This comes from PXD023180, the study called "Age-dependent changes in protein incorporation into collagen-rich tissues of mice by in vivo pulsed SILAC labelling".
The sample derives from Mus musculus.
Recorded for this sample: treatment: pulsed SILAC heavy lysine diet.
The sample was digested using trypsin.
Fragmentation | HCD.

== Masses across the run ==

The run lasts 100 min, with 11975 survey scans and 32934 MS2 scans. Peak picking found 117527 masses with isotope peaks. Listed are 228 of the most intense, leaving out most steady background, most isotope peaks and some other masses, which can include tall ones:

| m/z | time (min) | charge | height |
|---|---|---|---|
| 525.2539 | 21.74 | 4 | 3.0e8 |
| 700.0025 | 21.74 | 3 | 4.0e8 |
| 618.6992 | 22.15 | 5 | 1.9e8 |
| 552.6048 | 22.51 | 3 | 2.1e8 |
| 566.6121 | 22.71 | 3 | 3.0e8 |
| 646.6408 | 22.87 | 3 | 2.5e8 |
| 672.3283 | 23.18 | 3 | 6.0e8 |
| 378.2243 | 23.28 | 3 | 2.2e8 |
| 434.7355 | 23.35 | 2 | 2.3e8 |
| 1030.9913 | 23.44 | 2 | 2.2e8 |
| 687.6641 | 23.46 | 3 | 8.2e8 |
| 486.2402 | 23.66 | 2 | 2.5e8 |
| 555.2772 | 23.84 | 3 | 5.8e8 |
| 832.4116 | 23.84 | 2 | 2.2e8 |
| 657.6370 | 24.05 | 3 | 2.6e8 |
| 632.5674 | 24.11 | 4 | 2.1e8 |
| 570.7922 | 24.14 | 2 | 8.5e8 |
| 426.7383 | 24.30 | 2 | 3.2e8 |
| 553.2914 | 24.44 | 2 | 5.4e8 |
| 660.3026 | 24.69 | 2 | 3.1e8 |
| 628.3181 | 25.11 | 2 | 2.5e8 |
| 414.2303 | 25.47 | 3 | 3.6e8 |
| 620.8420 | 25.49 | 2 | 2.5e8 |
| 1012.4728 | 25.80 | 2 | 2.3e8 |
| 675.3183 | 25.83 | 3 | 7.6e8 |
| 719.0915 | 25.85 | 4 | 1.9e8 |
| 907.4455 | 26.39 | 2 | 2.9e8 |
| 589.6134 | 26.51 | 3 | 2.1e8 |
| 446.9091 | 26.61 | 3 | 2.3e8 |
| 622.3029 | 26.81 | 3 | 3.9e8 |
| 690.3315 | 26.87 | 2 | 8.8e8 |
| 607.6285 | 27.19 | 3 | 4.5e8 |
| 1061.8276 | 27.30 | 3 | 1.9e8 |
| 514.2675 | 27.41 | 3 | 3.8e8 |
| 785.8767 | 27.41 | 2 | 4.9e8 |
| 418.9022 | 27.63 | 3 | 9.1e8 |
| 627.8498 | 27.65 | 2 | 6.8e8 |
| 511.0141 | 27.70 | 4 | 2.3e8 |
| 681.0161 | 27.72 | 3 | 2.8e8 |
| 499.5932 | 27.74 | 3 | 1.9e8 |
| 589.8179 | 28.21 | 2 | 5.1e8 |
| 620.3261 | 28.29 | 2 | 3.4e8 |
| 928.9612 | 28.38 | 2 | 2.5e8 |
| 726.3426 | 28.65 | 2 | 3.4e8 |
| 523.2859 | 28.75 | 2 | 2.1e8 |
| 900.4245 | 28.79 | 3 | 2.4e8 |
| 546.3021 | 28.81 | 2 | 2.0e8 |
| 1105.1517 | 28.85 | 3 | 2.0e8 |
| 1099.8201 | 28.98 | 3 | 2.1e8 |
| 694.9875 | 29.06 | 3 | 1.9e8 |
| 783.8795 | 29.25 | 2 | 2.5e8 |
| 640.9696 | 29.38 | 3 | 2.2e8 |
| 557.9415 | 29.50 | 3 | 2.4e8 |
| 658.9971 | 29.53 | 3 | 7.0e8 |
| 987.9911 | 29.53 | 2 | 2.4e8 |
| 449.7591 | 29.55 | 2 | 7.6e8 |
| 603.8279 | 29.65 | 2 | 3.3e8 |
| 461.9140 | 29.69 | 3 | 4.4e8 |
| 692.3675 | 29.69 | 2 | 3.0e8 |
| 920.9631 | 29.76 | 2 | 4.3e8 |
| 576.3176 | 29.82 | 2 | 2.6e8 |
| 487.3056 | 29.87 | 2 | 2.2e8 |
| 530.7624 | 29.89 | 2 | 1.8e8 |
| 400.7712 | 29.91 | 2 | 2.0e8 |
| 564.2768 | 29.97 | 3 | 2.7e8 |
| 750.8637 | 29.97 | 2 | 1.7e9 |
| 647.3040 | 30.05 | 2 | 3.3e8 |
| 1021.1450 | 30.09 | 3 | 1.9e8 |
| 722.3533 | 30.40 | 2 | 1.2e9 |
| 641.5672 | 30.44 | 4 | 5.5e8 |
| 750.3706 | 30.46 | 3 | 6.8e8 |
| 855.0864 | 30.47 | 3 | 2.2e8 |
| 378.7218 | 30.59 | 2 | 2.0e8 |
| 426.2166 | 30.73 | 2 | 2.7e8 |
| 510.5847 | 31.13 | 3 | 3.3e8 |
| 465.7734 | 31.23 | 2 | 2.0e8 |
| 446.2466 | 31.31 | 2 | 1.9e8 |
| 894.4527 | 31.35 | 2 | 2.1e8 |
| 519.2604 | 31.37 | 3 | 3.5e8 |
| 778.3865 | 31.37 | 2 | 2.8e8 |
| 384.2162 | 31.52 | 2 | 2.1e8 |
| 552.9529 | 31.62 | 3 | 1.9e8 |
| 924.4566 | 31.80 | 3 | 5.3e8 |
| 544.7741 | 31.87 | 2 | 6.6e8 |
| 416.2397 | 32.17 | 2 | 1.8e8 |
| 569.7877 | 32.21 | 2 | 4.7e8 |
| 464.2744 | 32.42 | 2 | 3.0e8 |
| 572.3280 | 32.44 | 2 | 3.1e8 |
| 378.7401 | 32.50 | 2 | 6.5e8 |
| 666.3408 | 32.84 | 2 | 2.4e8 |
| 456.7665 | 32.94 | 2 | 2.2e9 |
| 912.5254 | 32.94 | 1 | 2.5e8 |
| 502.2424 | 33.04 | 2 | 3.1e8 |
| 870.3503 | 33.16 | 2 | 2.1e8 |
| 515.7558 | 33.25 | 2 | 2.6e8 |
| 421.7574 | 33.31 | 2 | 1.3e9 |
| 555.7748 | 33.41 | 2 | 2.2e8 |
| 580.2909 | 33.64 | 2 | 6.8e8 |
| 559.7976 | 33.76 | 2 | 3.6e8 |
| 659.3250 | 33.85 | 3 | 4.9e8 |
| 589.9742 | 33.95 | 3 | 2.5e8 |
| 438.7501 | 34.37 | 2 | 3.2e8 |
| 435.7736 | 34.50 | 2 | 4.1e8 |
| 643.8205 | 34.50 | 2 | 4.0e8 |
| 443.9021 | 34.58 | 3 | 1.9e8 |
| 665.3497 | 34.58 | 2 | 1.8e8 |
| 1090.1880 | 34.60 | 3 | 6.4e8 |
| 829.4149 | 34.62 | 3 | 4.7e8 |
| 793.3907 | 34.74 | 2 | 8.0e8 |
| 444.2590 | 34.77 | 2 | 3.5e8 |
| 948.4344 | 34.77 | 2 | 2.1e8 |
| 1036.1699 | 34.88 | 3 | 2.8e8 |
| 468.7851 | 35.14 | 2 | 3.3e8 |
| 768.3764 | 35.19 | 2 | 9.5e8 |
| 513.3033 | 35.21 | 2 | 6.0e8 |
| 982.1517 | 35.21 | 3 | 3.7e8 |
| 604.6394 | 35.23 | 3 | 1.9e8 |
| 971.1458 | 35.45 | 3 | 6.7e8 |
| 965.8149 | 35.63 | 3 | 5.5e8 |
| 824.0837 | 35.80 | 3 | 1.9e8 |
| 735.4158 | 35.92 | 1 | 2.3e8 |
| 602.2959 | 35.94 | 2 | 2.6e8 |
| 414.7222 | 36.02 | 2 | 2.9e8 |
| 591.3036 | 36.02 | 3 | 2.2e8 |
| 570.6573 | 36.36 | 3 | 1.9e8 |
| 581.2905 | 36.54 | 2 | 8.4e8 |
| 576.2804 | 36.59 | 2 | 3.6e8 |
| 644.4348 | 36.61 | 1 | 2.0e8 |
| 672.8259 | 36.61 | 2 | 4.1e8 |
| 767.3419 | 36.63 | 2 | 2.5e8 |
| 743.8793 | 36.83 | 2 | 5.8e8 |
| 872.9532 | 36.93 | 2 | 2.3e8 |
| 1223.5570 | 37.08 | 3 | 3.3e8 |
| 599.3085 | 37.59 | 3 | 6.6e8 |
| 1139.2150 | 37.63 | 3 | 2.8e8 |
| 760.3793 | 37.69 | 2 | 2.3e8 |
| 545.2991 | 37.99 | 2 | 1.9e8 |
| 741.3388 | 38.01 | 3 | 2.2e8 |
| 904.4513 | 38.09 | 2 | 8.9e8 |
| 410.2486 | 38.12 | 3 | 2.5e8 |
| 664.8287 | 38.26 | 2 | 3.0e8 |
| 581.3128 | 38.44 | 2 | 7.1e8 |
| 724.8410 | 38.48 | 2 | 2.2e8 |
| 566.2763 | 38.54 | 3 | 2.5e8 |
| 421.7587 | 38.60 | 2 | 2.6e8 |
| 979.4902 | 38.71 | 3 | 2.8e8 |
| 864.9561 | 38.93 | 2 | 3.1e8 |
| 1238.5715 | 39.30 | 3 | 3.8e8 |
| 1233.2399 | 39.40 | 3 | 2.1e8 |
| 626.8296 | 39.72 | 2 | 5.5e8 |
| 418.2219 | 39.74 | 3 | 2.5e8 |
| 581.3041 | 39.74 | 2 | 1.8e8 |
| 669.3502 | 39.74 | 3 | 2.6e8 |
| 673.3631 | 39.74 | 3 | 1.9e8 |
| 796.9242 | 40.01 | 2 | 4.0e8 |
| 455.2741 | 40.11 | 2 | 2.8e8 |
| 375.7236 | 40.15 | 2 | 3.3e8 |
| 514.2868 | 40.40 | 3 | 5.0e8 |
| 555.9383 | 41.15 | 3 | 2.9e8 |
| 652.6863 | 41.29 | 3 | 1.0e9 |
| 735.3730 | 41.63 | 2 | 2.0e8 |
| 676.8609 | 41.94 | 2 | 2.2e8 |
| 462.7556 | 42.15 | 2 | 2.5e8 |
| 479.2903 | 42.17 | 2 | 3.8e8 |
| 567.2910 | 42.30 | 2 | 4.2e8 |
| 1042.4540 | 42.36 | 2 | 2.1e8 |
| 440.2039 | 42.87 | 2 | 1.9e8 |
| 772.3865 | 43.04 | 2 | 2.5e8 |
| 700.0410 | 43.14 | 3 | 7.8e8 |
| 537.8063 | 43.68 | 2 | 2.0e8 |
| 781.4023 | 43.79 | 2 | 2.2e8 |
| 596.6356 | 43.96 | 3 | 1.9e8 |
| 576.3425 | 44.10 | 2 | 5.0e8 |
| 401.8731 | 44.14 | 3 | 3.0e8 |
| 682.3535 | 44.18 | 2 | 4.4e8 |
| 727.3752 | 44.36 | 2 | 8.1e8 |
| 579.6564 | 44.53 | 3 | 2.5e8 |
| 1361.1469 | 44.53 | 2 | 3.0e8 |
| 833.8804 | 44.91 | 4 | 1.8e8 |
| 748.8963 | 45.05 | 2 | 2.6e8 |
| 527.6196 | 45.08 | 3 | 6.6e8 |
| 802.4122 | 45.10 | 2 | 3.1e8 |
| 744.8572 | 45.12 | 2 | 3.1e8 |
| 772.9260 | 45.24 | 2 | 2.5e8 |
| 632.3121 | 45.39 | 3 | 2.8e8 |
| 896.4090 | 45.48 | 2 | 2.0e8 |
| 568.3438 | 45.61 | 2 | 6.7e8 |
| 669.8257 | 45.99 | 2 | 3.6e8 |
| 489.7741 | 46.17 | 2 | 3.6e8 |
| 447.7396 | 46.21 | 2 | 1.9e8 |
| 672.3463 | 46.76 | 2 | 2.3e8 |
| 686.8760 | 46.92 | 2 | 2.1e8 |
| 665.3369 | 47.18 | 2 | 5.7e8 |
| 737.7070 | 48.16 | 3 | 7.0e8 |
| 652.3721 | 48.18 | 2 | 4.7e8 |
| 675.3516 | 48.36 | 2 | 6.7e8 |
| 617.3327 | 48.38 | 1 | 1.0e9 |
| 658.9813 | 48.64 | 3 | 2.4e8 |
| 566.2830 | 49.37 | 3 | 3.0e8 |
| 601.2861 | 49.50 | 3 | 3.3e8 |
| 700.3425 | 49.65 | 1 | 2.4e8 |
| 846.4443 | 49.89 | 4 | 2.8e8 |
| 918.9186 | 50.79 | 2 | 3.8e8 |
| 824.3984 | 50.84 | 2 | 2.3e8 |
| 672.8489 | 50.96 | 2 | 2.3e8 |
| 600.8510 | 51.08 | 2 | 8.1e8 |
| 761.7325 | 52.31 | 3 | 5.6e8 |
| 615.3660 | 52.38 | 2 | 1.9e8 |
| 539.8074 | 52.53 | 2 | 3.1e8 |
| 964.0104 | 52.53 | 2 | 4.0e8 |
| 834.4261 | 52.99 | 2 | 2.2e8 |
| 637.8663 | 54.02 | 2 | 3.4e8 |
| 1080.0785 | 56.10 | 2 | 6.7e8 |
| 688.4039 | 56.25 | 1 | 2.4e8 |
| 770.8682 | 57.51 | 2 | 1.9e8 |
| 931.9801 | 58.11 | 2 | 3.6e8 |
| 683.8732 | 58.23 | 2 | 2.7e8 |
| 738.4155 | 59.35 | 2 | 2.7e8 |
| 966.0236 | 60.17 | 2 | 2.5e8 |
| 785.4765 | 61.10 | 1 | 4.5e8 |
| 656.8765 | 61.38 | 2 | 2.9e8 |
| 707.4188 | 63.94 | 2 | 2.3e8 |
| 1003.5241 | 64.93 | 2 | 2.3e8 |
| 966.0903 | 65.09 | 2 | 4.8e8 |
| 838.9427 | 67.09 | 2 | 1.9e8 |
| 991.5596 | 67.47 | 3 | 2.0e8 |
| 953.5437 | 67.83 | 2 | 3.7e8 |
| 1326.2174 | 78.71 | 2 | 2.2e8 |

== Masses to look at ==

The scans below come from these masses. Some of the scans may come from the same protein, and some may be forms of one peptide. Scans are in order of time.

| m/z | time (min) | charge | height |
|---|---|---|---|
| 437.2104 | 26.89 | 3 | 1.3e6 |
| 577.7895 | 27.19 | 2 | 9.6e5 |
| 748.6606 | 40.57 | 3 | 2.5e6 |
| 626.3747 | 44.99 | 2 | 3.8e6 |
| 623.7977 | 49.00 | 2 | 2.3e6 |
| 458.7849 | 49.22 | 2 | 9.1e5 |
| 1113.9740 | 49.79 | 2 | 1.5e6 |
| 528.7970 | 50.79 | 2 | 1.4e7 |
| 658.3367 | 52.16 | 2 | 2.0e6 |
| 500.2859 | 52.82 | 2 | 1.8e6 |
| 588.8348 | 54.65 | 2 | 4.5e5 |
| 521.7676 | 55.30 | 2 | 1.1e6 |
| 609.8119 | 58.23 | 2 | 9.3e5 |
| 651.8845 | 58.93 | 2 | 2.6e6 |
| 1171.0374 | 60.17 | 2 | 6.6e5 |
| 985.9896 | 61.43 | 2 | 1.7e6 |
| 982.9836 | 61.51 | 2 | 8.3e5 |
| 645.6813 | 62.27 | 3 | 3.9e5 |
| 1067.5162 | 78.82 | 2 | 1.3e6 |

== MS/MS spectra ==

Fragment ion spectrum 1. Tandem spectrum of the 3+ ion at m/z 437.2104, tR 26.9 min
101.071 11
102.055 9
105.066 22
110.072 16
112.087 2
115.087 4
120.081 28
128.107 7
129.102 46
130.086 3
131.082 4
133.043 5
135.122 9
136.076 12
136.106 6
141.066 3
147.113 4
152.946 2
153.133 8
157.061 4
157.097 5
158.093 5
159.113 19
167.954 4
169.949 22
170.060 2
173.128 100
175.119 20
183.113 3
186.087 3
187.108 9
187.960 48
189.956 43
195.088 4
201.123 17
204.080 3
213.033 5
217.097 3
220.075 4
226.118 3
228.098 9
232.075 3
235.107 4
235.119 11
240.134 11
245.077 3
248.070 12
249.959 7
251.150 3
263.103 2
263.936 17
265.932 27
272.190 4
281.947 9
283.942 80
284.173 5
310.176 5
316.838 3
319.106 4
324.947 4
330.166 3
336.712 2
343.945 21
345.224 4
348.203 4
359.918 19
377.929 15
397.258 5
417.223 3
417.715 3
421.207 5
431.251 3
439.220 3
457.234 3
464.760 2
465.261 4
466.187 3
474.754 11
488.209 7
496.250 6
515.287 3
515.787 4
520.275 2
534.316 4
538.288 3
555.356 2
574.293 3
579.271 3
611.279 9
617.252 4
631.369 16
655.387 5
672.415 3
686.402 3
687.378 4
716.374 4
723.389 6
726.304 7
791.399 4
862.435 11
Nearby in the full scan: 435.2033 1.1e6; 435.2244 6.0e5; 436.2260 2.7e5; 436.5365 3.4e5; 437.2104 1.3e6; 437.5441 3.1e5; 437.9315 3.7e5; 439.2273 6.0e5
Sequence: TVSC[+57.0215]AC[+57.0215]PHLMK[+6.0201]
Estimated confidence: confident
From: Prolow-density lipoprotein receptor-related protein 1 (Lrp1, Q91ZX7)
Fragment assignments: 110.07 imm. H, 133.04 imm. C(cam), 135.12 y1-H2O, 136.11 y1-NH3, 153.13 y1, 173.13 a2, 183.11 b2-H2O, 201.12 b2, 284.17 y2, 397.26 y3, 534.32 y4, 631.37 y5, 791.40 y6, 862.44 y7

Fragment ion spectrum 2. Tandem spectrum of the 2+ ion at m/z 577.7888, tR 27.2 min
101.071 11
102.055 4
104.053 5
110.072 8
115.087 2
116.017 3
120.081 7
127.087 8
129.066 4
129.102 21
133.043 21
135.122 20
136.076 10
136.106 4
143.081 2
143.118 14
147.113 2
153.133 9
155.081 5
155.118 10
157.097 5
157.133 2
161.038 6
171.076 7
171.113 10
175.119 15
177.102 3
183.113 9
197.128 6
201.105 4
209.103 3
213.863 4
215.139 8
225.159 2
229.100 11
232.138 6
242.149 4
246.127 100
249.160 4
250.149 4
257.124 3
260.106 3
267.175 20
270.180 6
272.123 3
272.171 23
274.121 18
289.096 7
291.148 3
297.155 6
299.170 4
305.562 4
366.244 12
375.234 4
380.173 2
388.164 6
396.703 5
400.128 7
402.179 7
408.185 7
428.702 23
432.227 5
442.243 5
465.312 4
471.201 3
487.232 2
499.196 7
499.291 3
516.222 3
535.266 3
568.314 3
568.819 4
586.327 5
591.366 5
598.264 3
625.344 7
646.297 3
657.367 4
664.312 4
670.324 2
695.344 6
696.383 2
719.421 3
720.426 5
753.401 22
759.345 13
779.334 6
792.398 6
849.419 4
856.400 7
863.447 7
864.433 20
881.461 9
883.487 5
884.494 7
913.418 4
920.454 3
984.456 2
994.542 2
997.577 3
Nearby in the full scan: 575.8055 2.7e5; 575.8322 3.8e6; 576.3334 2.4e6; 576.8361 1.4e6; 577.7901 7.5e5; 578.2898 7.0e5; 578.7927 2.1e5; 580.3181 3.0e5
Sequence: C[+57.0215]LQGAC[+57.0215]VVNK[+6.0201]
Estimated confidence: confident
From: Prolow-density lipoprotein receptor-related protein 1 (Lrp1, Q91ZX7)
Fragment assignments: 101.07 imm. Q, 133.04 a1, 135.12 y1-H2O, 136.11 y1-NH3, 153.13 y1, 246.13 a2, 250.15 y2-NH3, 257.12 internal QGA, 267.18 y2, 274.12 b2, 289.10 internal GAC[+57.0215], 299.17 internal LQG, 366.24 y3, 388.16 internal GAC[+57.0215]V, 402.18 b3, 465.31 y4, 625.34 y5, 696.38 y6, 753.40 y7, 864.43 y8-NH3, 881.46 y8, 994.54 y9

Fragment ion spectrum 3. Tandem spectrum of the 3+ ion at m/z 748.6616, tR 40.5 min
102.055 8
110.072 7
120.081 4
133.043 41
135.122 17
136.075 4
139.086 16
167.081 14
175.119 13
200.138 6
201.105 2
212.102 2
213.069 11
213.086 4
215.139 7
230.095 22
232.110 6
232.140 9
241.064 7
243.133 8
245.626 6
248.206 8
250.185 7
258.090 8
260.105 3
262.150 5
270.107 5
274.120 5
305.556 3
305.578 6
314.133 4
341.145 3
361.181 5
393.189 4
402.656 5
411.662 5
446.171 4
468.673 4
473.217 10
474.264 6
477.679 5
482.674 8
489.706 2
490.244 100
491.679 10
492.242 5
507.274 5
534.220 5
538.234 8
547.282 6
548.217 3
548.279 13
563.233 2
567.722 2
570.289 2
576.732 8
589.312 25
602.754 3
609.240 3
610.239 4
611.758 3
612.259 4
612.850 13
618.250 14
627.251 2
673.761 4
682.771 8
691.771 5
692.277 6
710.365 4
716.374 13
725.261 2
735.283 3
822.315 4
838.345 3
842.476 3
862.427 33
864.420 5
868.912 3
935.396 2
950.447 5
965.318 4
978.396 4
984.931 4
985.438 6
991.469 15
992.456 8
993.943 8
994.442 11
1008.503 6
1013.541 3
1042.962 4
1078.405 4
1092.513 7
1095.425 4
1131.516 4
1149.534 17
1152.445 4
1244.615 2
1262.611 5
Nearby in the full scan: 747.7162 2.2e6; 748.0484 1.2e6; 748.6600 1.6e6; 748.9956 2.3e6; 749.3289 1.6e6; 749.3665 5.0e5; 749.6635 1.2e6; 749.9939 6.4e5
Sequence: C[+57.0215]PPNEHSC[+57.0215]LGTELC[+57.0215]VPMSR
Estimated confidence: confident
From: Prolow-density lipoprotein receptor-related protein 1 (Lrp1, Q91ZX7)
Fragment assignments: 102.06 imm. E, 110.07 imm. H, 133.04 a1, 175.12 y1, 212.10 internal PN, 215.14 internal EL-CO, 230.10 a2, 232.11 internal C[+57.0215]V-CO, 243.13 internal EL, 245.63 y4 2+, 258.09 b2, 260.11 internal C[+57.0215]V, 262.15 y2, 274.12 internal C[+57.0215]L, 341.15 internal PNE, 393.19 y3, 402.66 b7-H2O 2+, 411.66 b7 2+, 473.22 y4-NH3, 482.67 b8-H2O 2+, 490.24 y4, 491.68 b8 2+, 548.22 b9 2+, 567.72 b10-H2O 2+, 576.73 b10 2+, 589.31 y5, 618.25 b11-H2O 2+, 627.25 b11 2+, 682.77 b12-H2O 2+, 691.77 b12 2+, 692.28 b12 2+ isotope, 725.26 internal PNEHSC[+57.0215], 735.28 b6, 822.32 b7, 862.43 y7, 965.32 b8-NH3, 984.93 y17-H2O 2+, 985.44 y17-NH3 2+, 991.47 y8, 993.94 y17 2+, 994.44 y17 2+ isotope, 1078.41 b9-NH3, 1092.51 y9, 1095.43 b9, 1131.52 y10-H2O, 1149.53 y10, 1152.45 b10, 1244.62 y11-H2O, 1262.61 y11

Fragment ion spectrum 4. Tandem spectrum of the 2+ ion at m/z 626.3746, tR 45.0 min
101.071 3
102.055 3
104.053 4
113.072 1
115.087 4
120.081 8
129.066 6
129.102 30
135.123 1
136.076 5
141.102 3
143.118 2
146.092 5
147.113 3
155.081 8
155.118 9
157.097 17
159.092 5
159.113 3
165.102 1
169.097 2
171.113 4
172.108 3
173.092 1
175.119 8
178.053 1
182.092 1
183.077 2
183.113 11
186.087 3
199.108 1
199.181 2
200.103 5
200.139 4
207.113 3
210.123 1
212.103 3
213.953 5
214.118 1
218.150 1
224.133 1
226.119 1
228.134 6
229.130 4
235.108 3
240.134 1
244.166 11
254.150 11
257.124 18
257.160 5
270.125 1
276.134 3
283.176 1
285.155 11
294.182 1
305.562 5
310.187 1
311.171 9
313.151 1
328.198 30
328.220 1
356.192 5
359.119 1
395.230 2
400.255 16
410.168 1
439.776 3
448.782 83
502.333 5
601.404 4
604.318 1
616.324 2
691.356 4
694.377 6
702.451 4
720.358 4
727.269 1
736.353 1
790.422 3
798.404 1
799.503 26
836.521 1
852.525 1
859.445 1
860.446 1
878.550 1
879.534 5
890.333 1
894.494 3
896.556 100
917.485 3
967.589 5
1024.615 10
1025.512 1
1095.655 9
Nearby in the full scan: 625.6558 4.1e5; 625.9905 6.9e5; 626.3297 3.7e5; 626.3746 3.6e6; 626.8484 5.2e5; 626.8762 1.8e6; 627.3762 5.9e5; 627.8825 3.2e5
Sequence: GVAGAPPTVTLLR
Estimated confidence: confident
From: Prolow-density lipoprotein receptor-related protein 1 (Lrp1, Q91ZX7)
Fragment assignments: 101.07 internal AG-CO, 129.07 internal AG, 129.10 a2, 141.10 internal AP-CO, 143.12 internal VA-CO, 157.10 b2, 169.10 internal AP, 171.11 internal VA, 175.12 y1, 199.11 internal PT, 200.10 internal AGA, 200.14 a3, 210.12 b3-H2O, 226.12 internal GAP, 228.13 b3, 257.16 a4, 285.16 b4, 328.20 a5, 356.19 b5, 395.23 internal PPTV, 400.26 y7 2+, 439.78 y8-H2O 2+, 448.78 y8 2+, 502.33 y4, 601.40 y5, 702.45 y6, 799.50 y7, 878.55 y8-H2O, 879.53 y8-NH3, 896.56 y8, 967.59 y9, 1024.62 y10, 1095.66 y11

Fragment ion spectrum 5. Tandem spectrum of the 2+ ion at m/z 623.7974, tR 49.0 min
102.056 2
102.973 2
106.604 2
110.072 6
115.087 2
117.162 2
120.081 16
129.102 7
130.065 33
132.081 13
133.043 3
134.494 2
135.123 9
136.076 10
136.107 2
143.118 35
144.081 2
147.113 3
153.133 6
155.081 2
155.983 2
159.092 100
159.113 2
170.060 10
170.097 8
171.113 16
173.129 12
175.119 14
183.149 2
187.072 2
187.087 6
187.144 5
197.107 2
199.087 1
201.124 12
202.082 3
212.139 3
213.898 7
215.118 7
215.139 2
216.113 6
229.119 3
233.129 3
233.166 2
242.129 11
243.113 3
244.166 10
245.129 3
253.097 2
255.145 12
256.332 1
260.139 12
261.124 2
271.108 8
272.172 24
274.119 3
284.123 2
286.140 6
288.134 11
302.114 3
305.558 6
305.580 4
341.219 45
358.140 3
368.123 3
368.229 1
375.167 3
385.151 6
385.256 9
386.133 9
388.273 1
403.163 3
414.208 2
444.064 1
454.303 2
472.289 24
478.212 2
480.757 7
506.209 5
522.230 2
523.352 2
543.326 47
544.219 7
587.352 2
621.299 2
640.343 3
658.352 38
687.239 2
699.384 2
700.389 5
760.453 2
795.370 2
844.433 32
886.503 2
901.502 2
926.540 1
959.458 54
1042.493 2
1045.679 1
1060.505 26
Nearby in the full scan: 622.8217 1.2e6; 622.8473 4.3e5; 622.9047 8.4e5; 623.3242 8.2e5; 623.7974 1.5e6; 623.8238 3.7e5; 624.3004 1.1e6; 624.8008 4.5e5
Sequence: WTDWDASLPR
Estimated confidence: confident
From: Prolow-density lipoprotein receptor-related protein 1 (Lrp1, Q91ZX7)
Fragment assignments: 159.09 imm. W, 173.13 internal SL-CO, 175.12 y1, 187.07 internal DA, 201.12 internal SL, 255.15 y2-NH3, 260.14 a2, 272.17 y2, 274.12 internal DW-CO, 288.13 b2, 302.11 internal DW, 368.23 y3-NH3, 375.17 a3, 385.15 b3-H2O, 385.26 y3, 403.16 b3, 414.21 y7-NH3 2+, 472.29 y4, 543.33 y5, 640.34 y6-H2O, 658.35 y6, 844.43 y7, 959.46 y8, 1042.49 y9-H2O, 1060.51 y9

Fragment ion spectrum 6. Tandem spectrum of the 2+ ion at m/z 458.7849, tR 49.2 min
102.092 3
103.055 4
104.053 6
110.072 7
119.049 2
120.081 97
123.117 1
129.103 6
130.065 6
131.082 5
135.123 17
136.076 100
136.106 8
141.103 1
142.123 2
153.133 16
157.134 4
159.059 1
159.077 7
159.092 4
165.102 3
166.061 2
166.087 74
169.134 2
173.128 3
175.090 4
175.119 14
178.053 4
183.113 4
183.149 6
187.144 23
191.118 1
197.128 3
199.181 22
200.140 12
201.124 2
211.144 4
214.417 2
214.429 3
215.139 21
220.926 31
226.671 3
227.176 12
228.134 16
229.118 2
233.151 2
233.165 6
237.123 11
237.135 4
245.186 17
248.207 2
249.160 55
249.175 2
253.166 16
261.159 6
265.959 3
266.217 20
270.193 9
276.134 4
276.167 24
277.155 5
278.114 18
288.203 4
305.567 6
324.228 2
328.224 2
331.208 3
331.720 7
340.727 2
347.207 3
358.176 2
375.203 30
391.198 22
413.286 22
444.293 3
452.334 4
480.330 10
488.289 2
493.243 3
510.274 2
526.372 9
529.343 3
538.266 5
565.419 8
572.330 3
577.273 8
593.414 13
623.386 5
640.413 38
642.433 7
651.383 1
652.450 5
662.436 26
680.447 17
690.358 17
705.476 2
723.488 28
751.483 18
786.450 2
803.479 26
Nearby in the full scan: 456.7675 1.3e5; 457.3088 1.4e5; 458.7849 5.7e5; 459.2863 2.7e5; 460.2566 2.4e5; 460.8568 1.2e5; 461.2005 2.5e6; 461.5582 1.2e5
Sequence: not identified

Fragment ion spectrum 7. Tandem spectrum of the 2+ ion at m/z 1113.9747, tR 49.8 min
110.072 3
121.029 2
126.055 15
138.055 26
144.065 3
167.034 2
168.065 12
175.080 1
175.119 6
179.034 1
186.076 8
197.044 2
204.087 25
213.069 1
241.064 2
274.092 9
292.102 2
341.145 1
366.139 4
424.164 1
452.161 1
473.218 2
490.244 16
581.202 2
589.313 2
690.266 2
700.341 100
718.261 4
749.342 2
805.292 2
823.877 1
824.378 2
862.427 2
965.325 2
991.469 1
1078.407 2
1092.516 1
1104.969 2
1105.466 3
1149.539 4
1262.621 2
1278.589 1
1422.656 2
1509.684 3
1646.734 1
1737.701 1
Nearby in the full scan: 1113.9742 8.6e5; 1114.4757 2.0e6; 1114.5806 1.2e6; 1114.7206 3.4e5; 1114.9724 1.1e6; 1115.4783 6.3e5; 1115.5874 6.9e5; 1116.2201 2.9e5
Relative to scan 3, the neutral mass is about 17.03 Da lighter. The peaks in common include scan 3's y1, y4, y5, y7, y8, y9, y10 and y11. Moved by the same mass: that scan's b2 to 241.06, b6 to 718.26, b7 to 805.29, b9 to 1078.41.
Sequence: C[+39.9949]PPNEHSC[+57.0215]LGTELC[+57.0215]VPMSR
Estimated confidence: leaning
From: Prolow-density lipoprotein receptor-related protein 1 (Lrp1, Q91ZX7), if the peptide is right
Fragment assignments: 110.07 imm. H, 175.12 y1, 213.07 a2, 241.06 b2, 341.15 internal PNE, 424.16 a4, 452.16 b4, 473.22 y4-NH3, 490.24 y4, 581.20 b5, 589.31 y5, 690.27 a6, 718.26 b6, 749.34 y6, 805.29 b7, 823.88 y14 2+, 824.38 y14 2+ isotope, 862.43 y7, 965.33 b8, 991.47 y8, 1078.41 b9, 1092.52 y9, 1104.97 p-H2O 2+, 1105.47 p-NH3 2+, 1149.54 y10, 1262.62 y11, 1422.66 y12, 1509.68 y13, 1646.73 y14, 1737.70 b15

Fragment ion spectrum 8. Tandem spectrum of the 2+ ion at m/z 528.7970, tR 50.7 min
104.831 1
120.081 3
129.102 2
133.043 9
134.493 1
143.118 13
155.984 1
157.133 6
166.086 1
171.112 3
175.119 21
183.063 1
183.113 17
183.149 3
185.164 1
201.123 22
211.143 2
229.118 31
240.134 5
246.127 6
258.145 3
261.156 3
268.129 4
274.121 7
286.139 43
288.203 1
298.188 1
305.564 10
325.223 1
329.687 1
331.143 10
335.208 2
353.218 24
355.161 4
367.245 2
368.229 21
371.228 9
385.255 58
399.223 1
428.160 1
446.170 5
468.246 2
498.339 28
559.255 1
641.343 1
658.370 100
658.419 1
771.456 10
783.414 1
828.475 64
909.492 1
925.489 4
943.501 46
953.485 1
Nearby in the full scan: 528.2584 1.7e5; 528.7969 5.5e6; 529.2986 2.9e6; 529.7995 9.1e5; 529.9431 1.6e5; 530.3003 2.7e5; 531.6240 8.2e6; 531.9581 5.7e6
Sequence: LDGLC[+57.0215]IPLR
Estimated confidence: confident
From: Prolow-density lipoprotein receptor-related protein 1 (Lrp1, Q91ZX7)
Fragment assignments: 133.04 imm. C(cam), 143.12 internal GL-CO, 171.11 internal GL, 175.12 y1, 183.15 internal IP-CO, 201.12 a2, 211.14 internal IP, 229.12 b2, 246.13 internal LC[+57.0215]-CO, 258.15 a3, 268.13 b3-H2O, 274.12 internal LC[+57.0215], 286.14 b3, 288.20 y2, 329.69 y5 2+, 331.14 internal GLC[+57.0215], 367.25 y3-H2O, 368.23 y3-NH3, 371.23 a4, 385.26 y3, 399.22 b4, 446.17 internal DGLC[+57.0215], 498.34 y4, 559.26 b5, 641.34 y5-NH3, 658.37 y5, 771.46 y6, 828.48 y7, 925.49 y8-H2O, 943.50 y8

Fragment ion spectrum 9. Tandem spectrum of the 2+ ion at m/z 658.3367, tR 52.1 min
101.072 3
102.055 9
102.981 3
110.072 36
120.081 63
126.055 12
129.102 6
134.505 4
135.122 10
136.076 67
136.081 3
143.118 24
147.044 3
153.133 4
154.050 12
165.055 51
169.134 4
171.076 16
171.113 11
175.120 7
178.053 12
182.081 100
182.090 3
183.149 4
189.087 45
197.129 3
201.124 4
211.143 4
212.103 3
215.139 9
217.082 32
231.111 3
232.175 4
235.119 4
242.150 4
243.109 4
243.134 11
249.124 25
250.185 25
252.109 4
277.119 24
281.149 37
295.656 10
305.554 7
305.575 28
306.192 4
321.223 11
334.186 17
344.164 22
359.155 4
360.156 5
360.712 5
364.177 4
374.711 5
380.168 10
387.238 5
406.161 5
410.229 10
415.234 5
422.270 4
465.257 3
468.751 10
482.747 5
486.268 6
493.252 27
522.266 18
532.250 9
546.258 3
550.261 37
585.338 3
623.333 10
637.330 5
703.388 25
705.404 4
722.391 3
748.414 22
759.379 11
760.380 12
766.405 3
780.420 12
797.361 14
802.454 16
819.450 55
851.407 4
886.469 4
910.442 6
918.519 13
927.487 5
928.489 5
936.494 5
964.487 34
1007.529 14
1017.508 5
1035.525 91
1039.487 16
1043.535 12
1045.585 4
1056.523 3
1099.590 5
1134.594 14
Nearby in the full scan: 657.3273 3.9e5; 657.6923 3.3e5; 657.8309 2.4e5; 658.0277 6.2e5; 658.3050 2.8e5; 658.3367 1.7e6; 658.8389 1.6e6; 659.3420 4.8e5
Sequence: SEPVHPFGLAVY
Estimated confidence: confident
From: Prolow-density lipoprotein receptor-related protein 1 (Lrp1, Q91ZX7)
Fragment assignments: 102.06 imm. E, 110.07 imm. H, 120.08 imm. F, 136.08 imm. Y, 143.12 internal GL-CO, 169.13 internal PV-CO, 171.11 internal GL, 182.08 y1, 189.09 a2, 197.13 internal PV, 217.08 b2, 235.12 internal HP, 242.15 internal GLA, 281.15 y2, 334.19 internal PVH, 415.23 internal PFGL, 482.75 b9 2+, 486.27 internal PFGLA, 522.27 a5, 532.25 b5-H2O, 550.26 b5, 585.34 internal PFGLAV, 851.41 b8, 936.49 a9, 964.49 b9, 1007.53 a10, 1017.51 b10-H2O, 1035.53 b10, 1099.59 y10, 1134.59 b11

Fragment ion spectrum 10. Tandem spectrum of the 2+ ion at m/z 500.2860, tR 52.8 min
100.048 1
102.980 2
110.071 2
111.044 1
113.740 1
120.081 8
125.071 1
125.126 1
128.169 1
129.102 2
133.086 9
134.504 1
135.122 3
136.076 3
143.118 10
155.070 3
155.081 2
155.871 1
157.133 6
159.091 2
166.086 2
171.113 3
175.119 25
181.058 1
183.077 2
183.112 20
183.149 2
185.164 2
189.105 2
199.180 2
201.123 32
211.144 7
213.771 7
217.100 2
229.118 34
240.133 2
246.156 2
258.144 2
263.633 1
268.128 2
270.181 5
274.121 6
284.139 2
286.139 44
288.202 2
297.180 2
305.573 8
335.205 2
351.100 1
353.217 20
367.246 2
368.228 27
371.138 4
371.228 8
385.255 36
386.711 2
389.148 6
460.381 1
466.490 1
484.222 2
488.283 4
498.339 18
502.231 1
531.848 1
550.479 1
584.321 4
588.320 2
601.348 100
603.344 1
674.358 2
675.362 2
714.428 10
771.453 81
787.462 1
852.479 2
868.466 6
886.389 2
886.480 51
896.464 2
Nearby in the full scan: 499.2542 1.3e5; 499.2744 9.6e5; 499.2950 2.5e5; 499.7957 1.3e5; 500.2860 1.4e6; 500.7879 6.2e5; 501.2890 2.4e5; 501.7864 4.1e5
Against scan 8, the neutral mass is about 57.02 Da lighter. The peaks in common include that scan's b2, b3, y1, y2, y3 and y4. Moved by the same mass: that scan's b5 to 502.23, y5 to 601.35, y6 to 714.43, y7 to 771.45, y8 to 886.48.
Sequence: LDGLCIPLR
Estimated confidence: confident
From: Prolow-density lipoprotein receptor-related protein 1 (Lrp1, Q91ZX7)
Fragment assignments: 143.12 internal GL-CO, 171.11 internal GL, 175.12 y1, 183.15 internal IP-CO, 189.11 internal LC-CO, 201.12 a2, 211.14 internal IP, 217.10 internal LC, 229.12 b2, 258.14 a3, 268.13 b3-H2O, 274.12 internal GLC, 286.14 b3, 288.20 y2, 367.25 y3-H2O, 368.23 y3-NH3, 385.26 y3, 389.15 internal DGLC, 484.22 b5-H2O, 498.34 y4, 502.23 b5, 584.32 y5-NH3, 601.35 y5, 714.43 y6, 771.45 y7, 868.47 y8-H2O, 886.48 y8

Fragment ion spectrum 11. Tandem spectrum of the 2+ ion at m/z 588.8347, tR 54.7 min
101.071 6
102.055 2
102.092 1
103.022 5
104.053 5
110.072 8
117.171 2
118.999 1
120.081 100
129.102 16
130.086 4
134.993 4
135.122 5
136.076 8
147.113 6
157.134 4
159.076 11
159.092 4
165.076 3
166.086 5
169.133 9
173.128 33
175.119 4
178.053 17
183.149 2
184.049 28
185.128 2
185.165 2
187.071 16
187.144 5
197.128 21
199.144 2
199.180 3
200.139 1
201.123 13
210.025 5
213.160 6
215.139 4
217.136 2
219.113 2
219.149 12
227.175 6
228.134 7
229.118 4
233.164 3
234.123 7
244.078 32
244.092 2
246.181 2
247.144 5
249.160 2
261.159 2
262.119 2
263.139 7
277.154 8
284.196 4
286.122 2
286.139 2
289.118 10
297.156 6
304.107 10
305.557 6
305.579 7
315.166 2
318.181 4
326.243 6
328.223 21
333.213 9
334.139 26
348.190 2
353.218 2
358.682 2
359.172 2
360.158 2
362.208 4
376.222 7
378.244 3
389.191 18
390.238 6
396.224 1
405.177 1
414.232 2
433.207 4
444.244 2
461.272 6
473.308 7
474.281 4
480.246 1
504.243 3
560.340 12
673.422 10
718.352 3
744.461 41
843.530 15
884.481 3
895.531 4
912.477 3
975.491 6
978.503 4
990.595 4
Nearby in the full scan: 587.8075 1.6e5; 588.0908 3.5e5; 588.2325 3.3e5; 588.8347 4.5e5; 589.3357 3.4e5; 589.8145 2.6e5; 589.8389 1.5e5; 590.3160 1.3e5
Sequence: DAFVAIVQSVK
Estimated confidence: confident
From: Annexin A6 (Anxa6, P14824)
Fragment assignments: 101.07 imm. Q, 120.08 imm. F, 129.10 y1-H2O, 130.09 y1-NH3, 147.11 y1, 159.08 a2, 187.07 b2, 246.18 y2, 284.20 internal VAI, 297.16 internal VQS-H2O, 315.17 internal VQS, 318.18 internal AFV, 333.21 y3, 334.14 b3, 414.23 internal VQSV, 433.21 b4, 444.24 y4-NH3, 461.27 y4, 504.24 b5, 560.34 y5, 673.42 y6, 744.46 y7, 843.53 y8, 990.60 y9

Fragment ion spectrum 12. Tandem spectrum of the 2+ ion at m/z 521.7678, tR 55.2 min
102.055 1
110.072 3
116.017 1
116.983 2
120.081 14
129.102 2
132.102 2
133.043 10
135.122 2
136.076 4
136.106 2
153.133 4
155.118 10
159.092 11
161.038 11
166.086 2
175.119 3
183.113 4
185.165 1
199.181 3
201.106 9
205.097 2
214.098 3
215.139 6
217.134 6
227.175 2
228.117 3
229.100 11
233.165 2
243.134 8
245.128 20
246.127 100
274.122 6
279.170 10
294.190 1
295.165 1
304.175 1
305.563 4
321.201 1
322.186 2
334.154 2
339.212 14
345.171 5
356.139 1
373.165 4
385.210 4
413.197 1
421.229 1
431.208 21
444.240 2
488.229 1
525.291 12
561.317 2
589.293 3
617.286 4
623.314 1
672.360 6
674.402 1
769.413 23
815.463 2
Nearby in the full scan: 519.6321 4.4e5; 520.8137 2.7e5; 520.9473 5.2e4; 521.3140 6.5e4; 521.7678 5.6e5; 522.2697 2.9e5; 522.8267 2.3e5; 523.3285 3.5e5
Sequence: C[+57.0215]IPFWWK[+6.0201]
Estimated confidence: confident
From: Prolow-density lipoprotein receptor-related protein 1 (Lrp1, Q91ZX7) (or a close relative)
Fragment assignments: 120.08 imm. F, 133.04 a1, 135.12 y1-H2O, 136.11 y1-NH3, 153.13 y1, 159.09 imm. W, 217.13 internal PF-CO, 245.13 internal PF, 246.13 a2, 274.12 b2, 321.20 y2-H2O, 322.19 y2-NH3, 334.15 internal FW, 339.21 y2, 345.17 internal WW-CO, 373.17 internal WW, 385.21 y5 2+, 431.21 internal PFW, 525.29 y3, 617.29 internal PFWW, 672.36 y4, 769.41 y5

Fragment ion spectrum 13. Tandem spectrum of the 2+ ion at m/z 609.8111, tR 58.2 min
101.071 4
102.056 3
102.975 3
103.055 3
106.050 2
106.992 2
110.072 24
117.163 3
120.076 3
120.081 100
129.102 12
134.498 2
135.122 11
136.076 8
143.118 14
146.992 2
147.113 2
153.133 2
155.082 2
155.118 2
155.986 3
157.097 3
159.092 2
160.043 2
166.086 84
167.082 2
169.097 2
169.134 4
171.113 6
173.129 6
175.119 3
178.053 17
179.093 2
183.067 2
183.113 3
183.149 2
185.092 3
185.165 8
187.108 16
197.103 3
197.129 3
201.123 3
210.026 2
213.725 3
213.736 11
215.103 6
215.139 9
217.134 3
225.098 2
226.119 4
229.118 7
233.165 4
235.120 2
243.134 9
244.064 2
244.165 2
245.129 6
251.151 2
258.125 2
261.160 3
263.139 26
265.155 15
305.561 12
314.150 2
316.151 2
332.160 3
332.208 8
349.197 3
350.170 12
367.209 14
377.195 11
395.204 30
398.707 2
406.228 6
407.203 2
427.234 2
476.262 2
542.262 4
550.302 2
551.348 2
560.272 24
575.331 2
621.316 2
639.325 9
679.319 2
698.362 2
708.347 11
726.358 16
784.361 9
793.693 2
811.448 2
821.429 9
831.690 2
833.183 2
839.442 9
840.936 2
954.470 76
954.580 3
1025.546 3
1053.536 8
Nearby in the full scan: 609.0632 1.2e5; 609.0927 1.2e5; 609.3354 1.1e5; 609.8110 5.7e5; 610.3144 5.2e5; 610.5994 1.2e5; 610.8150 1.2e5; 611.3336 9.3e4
Sequence: GLSHPFSIDVF
Estimated confidence: confident
From: Prolow-density lipoprotein receptor-related protein 1 (Lrp1, Q91ZX7)
Fragment assignments: 110.07 imm. H, 120.08 imm. F, 143.12 a2, 166.09 y1, 171.11 b2, 173.13 internal LS-CO, 183.11 internal LS-H2O, 187.11 internal DV-CO, 197.10 internal SH-CO, 201.12 internal LS, 215.10 internal DV, 217.13 internal PF-CO, 225.10 internal SH, 229.12 internal ID, 235.12 internal HP, 245.13 internal PF, 265.16 y2, 314.15 internal PFS-H2O, 316.15 internal SID, 332.16 internal PFS, 367.21 a4, 377.20 b4-H2O, 395.20 b4, 560.27 internal PFSID, 621.32 b6-H2O, 639.33 b6, 698.36 a7, 708.35 b7-H2O, 726.36 b7, 811.45 a8, 821.43 b8-H2O, 839.44 b8, 954.47 b9, 1025.55 a10, 1053.54 b10

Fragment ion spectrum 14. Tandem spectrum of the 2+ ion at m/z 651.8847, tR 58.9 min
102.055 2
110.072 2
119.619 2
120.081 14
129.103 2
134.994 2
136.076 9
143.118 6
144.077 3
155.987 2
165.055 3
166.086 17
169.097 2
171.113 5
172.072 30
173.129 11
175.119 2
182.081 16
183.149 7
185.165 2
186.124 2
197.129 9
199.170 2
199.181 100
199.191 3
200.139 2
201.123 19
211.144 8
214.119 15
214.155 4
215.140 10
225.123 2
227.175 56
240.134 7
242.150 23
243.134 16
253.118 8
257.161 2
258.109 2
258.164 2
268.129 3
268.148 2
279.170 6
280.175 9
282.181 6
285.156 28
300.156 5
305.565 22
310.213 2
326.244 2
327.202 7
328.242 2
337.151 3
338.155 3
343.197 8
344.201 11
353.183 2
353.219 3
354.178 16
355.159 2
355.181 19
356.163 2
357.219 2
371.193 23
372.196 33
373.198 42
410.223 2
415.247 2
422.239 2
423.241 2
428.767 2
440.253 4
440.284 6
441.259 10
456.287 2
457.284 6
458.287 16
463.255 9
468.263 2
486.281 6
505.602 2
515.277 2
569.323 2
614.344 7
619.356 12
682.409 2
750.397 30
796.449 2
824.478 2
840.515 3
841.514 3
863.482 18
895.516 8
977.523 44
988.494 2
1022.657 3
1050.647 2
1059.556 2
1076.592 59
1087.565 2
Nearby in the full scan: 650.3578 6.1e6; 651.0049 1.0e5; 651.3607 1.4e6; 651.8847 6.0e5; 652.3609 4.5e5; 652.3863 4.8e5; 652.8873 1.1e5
Sequence: LIVNLMRPLAY
Estimated confidence: confident
From: Annexin A6 (Anxa6, P14824)
Fragment assignments: 136.08 imm. Y, 182.08 y1, 199.18 a2, 227.18 b2, 253.12 y2, 282.18 internal PLA, 326.24 b3, 327.20 internal IVN, 440.28 b4, 463.26 y4, 515.28 internal NLMR, 619.36 y5, 750.40 y6, 840.52 b7, 863.48 y7, 977.52 y8, 1022.66 a9, 1050.65 b9, 1076.59 y9

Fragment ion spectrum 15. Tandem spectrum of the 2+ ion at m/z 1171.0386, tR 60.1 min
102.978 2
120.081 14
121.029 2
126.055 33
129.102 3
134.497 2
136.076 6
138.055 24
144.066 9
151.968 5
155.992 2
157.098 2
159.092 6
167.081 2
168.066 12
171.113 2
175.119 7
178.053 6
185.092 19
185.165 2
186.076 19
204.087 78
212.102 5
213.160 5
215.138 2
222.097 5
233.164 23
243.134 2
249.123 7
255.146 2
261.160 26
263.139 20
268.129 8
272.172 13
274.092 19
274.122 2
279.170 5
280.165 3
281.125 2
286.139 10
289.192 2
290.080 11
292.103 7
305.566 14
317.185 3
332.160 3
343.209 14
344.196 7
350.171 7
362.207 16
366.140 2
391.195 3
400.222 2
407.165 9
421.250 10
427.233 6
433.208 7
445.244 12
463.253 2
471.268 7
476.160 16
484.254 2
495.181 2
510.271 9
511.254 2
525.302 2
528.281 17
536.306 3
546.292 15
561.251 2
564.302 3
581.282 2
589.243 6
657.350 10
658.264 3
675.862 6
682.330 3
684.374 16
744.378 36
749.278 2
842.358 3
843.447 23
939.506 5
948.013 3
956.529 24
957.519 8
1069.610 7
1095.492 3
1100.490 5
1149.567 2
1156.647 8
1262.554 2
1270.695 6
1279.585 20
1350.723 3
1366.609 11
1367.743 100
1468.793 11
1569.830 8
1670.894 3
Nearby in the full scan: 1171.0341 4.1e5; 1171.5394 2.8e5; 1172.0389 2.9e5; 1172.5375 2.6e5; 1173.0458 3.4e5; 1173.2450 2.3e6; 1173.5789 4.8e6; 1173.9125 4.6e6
Sequence: C[+57.0215]EWLC[+57.0215]LLSPSGPVC[+57.0215]TC[+57.0215]PNGK[+6.0201]
Estimated confidence: fairly confident
From: Prolow-density lipoprotein receptor-related protein 1 (Lrp1, Q91ZX7)
Fragment assignments: 159.09 imm. W, 290.08 b2, 421.25 y4, 476.16 b3, 561.25 a4, 581.28 y5, 589.24 b4, 682.33 y6, 749.28 b5, 842.36 y7, 1095.49 y10, 1262.55 y12-NH3, 1279.59 y12, 1366.61 y13

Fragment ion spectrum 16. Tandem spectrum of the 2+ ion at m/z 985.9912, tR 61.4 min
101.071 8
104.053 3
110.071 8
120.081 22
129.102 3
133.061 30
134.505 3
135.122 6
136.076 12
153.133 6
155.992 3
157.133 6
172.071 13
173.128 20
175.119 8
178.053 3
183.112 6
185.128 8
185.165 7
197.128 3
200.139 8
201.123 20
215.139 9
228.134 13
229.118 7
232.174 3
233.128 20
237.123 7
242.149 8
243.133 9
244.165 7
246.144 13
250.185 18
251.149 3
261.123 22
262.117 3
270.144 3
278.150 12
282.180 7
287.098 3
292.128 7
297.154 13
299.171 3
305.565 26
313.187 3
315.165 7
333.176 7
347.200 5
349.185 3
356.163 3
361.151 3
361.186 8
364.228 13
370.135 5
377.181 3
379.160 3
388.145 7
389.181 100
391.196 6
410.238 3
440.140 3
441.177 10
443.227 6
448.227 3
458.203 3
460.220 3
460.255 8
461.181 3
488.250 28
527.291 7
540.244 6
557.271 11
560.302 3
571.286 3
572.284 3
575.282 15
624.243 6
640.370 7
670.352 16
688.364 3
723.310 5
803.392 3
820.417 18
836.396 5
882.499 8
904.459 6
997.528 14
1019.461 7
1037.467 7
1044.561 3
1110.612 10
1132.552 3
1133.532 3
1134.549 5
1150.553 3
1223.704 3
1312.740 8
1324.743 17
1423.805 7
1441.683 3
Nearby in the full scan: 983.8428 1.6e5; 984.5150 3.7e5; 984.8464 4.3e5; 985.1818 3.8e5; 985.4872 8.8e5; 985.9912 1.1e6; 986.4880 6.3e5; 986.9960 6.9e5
Sequence: NGDTC[+57.0215]VTLLDLELYNPK[+6.0201]
Estimated confidence: confident
From: Prolow-density lipoprotein receptor-related protein 1 (Lrp1, Q91ZX7)
Fragment assignments: 135.12 y1-H2O, 136.08 imm. Y, 153.13 y1, 172.07 b2, 232.17 y2-H2O, 250.19 y2, 287.10 b3, 347.20 y3-NH3, 364.23 y3, 370.14 b4-H2O, 388.15 b4, 527.29 y4, 640.37 y5, 882.50 y7, 997.53 y8, 1110.61 y9, 1223.70 y10, 1324.74 y11, 1423.81 y12

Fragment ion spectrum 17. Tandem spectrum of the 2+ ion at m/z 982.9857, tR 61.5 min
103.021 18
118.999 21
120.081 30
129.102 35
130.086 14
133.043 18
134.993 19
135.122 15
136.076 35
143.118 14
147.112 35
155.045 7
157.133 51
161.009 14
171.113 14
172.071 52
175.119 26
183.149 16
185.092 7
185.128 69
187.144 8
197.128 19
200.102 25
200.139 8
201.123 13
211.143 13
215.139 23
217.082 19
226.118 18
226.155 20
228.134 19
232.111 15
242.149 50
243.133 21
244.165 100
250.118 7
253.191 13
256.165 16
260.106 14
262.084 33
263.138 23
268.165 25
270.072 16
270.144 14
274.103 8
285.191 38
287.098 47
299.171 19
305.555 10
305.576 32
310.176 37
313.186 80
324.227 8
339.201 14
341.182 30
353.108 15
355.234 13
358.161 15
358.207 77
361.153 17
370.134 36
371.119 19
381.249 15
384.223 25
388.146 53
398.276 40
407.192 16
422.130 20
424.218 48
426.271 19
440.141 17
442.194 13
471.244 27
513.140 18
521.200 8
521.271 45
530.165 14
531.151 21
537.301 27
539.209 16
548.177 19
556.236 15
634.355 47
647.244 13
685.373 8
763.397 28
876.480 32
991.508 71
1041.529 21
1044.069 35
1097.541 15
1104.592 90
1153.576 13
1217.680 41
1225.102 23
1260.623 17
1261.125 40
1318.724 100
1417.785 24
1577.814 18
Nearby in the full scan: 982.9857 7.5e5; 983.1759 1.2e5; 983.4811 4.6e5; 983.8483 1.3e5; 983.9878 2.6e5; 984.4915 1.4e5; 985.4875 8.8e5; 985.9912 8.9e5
Relative to scan 16, the neutral mass is about 6.01 Da lighter. The peaks in common include scan 16's b2, b3 and b4. Moved by the same mass: that scan's y3 to 358.21, y4 to 521.27, y5 to 634.36, y7 to 876.48, y8 to 991.51.
Sequence: NGDTC[+57.0215]VTLLDLELYNPK
Estimated confidence: confident
From: Prolow-density lipoprotein receptor-related protein 1 (Lrp1, Q91ZX7)
Fragment assignments: 129.10 y1-H2O, 130.09 y1-NH3, 133.04 imm. C(cam), 136.08 imm. Y, 147.11 y1, 155.05 b2-NH3, 172.07 b2, 187.14 internal TL-CO, 197.13 internal TL-H2O, 201.12 internal VT, 215.14 internal TL, 217.08 internal DT, 226.16 y2-H2O, 232.11 internal C[+57.0215]V-CO, 243.13 internal LE, 244.17 y2, 260.11 internal C[+57.0215]V, 262.08 internal TC[+57.0215], 270.07 b3-NH3, 274.10 internal GDT, 287.10 b3, 341.18 y3-NH3, 358.16 internal DLE, 358.21 y3, 361.15 internal TC[+57.0215]V, 370.13 b4-H2O, 371.12 b4-NH3, 388.15 b4, 471.24 internal LDLE, 521.27 y4, 530.17 b5-H2O, 531.15 b5-NH3, 548.18 b5, 634.36 y5, 647.24 b6, 763.40 y6, 876.48 y7, 991.51 y8, 1104.59 y9, 1217.68 y10, 1318.72 y11, 1417.79 y12, 1577.81 y13

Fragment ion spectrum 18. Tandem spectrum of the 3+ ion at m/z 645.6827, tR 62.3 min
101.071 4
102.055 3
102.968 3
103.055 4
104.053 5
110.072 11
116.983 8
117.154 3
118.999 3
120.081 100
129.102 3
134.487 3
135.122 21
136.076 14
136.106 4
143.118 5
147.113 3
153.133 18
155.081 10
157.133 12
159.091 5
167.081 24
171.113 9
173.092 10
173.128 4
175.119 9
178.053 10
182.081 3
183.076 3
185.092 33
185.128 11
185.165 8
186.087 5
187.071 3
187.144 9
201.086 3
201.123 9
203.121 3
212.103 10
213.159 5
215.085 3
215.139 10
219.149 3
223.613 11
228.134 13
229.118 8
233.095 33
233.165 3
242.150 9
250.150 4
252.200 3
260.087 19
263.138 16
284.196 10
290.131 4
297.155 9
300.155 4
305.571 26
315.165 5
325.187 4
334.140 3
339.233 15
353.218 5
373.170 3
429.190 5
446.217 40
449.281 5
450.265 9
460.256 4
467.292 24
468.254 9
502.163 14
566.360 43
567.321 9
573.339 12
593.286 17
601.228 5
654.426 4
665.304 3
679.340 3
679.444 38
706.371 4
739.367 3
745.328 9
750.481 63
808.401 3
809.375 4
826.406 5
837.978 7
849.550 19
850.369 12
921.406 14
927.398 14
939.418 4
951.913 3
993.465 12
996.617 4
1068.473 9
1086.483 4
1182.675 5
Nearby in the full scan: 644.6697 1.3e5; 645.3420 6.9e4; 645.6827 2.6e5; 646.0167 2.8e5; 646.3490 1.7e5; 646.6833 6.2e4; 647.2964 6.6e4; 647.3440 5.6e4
Sequence: EMSGDVK[+6.0201]DAFVAIVQSVK[+6.0201]
Estimated confidence: confident
From: Annexin A6 (Anxa6, P14824)
Fragment assignments: 101.07 imm. Q, 102.06 a1, 104.05 imm. M, 120.08 imm. F, 135.12 y1-H2O, 136.11 y1-NH3, 143.12 internal VA-CO, 153.13 y1, 157.13 internal AI-CO, 171.11 internal VA, 185.13 internal AI, 185.17 internal IV-CO, 187.07 internal DA, 213.16 internal IV, 228.13 internal VQ, 233.10 a2, 250.15 internal K[+6.0201]D, 252.20 y2, 260.09 internal SGD, 284.20 internal VAI, 297.16 internal VQS-H2O, 315.17 internal VQS, 334.14 internal DAF, 339.23 y3, 449.28 y4-H2O, 450.27 y4-NH3, 467.29 y4, 468.25 internal K[+6.0201]DAF, 502.16 b5-H2O, 566.36 y5, 593.29 b11 2+, 601.23 b6-H2O, 679.44 y6, 750.48 y7, 837.98 y16 2+, 849.55 y8, 850.37 b8-H2O, 921.41 b9-H2O, 939.42 b9, 996.62 y9, 1068.47 b10-H2O, 1086.48 b10, 1182.68 y11

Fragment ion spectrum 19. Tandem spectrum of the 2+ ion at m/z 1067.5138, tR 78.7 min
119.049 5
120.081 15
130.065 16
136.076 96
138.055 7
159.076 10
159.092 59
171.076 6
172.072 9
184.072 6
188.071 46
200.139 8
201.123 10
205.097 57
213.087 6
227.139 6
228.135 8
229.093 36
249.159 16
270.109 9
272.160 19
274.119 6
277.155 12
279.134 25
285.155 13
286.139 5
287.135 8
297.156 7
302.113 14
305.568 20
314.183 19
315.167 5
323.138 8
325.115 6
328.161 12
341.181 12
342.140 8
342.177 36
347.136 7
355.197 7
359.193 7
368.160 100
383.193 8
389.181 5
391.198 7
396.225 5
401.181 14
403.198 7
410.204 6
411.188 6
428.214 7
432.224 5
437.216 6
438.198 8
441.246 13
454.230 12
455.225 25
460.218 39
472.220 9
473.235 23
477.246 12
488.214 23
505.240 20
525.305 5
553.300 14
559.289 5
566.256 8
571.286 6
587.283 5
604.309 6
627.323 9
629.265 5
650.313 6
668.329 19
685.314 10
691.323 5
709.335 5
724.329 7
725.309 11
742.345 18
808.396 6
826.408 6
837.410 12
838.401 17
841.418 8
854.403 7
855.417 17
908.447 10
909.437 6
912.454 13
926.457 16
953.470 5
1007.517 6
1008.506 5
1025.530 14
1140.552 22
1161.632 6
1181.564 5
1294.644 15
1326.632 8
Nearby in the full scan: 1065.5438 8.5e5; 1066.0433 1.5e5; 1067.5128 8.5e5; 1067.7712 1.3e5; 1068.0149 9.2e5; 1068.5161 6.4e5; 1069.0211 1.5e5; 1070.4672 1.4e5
Sequence: TGLSNPDGLAVDWVGGNLYW
Estimated confidence: confident
From: Prolow-density lipoprotein receptor-related protein 1 (Lrp1, Q91ZX7)
Fragment assignments: 136.08 imm. Y, 159.08 b2, 159.09 imm. W, 172.07 internal GN, 200.14 internal NL-CO, 201.12 internal LS, 205.10 y1, 213.09 internal PD, 228.14 internal NL, 229.09 internal GGN, 249.16 internal LY-CO, 270.11 internal PDG, 272.16 b3, 274.12 internal DW-CO, 277.16 internal LY, 285.16 internal GNL, 286.14 internal DGL, 297.16 internal LSN-H2O, 302.11 internal DW, 315.17 internal LSN, 328.16 internal VGGN, 341.18 b4-H2O, 342.18 internal GGNL, 359.19 b4, 368.16 y2, 383.19 internal PDGL, 391.20 internal NLY, 401.18 internal VDW, 454.23 internal PDGLA, 455.23 b5-H2O, 472.22 internal AVDW, 473.24 b5, 553.30 internal PDGLAV, 685.31 b7, 709.34 y6, 724.33 b8-H2O, 725.31 b8-NH3, 808.40 y7, 837.41 b9-H2O, 838.40 b9-NH3, 855.42 b9, 908.45 b10-H2O, 909.44 b10-NH3, 926.46 b10, 1007.52 b11-H2O, 1008.51 b11-NH3, 1025.53 b11, 1140.55 b12, 1326.63 b13

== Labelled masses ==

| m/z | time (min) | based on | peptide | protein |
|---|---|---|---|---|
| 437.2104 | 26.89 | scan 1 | TVSC[+57.0215]AC[+57.0215]PHLMK[+6.0201] | Lrp1 |
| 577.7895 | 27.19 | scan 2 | C[+57.0215]LQGAC[+57.0215]VVNK[+6.0201] | Lrp1 |
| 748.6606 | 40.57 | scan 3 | C[+57.0215]PPNEHSC[+57.0215]LGTELC[+57.0215]VPMSR | Lrp1 |
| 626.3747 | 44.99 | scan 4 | GVAGAPPTVTLLR | Lrp1 |
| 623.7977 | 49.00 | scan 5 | WTDWDASLPR | Lrp1 |
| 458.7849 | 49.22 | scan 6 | not assigned | - |
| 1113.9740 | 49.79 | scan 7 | C[+39.9949]PPNEHSC[+57.0215]LGTELC[+57.0215]VPMSR (uncertain) | Lrp1, if the peptide is right |
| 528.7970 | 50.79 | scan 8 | LDGLC[+57.0215]IPLR | Lrp1 |
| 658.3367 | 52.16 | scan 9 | SEPVHPFGLAVY | Lrp1 |
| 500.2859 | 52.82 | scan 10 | LDGLCIPLR | Lrp1 |
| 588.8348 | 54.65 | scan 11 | DAFVAIVQSVK | Anxa6 |
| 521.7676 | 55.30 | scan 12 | C[+57.0215]IPFWWK[+6.0201] | Lrp1 (or a close relative) |
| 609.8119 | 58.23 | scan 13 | GLSHPFSIDVF | Lrp1 |
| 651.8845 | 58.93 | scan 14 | LIVNLMRPLAY | Anxa6 |
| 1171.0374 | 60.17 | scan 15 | C[+57.0215]EWLC[+57.0215]LLSPSGPVC[+57.0215]TC[+57.0215]PNGK[+6.0201] | Lrp1 |
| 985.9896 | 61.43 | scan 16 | NGDTC[+57.0215]VTLLDLELYNPK[+6.0201] | Lrp1 |
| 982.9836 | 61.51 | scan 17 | NGDTC[+57.0215]VTLLDLELYNPK | Lrp1 |
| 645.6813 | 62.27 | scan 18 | EMSGDVK[+6.0201]DAFVAIVQSVK[+6.0201] | Anxa6 |
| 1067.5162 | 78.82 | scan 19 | TGLSNPDGLAVDWVGGNLYW | Lrp1 |

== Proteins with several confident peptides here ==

- Scans 1, 2, 3, 4, 5, 8, 9, 10, 12, 13, 15, 16, 17 and 19: 12 peptides of Prolow-density lipoprotein receptor-related protein 1 (Lrp1, Q91ZX7). These scans cover residues 73-91, 311-327, 772-784, 1072-1080, 1404-1413, 1561-1571, 2418-2429, 3100-3119, 3347-3353, 4089-4099, 4157-4176 and 4348-4357 of its 4545 residues. 1 of the peptides could also come from a close relative. Scan 7 may belong here too.
- Scans 11, 14 and 18: 3 peptides of Annexin A6 (Anxa6, P14824). These scans cover residues 85-95 and 581-598 of its 673 residues.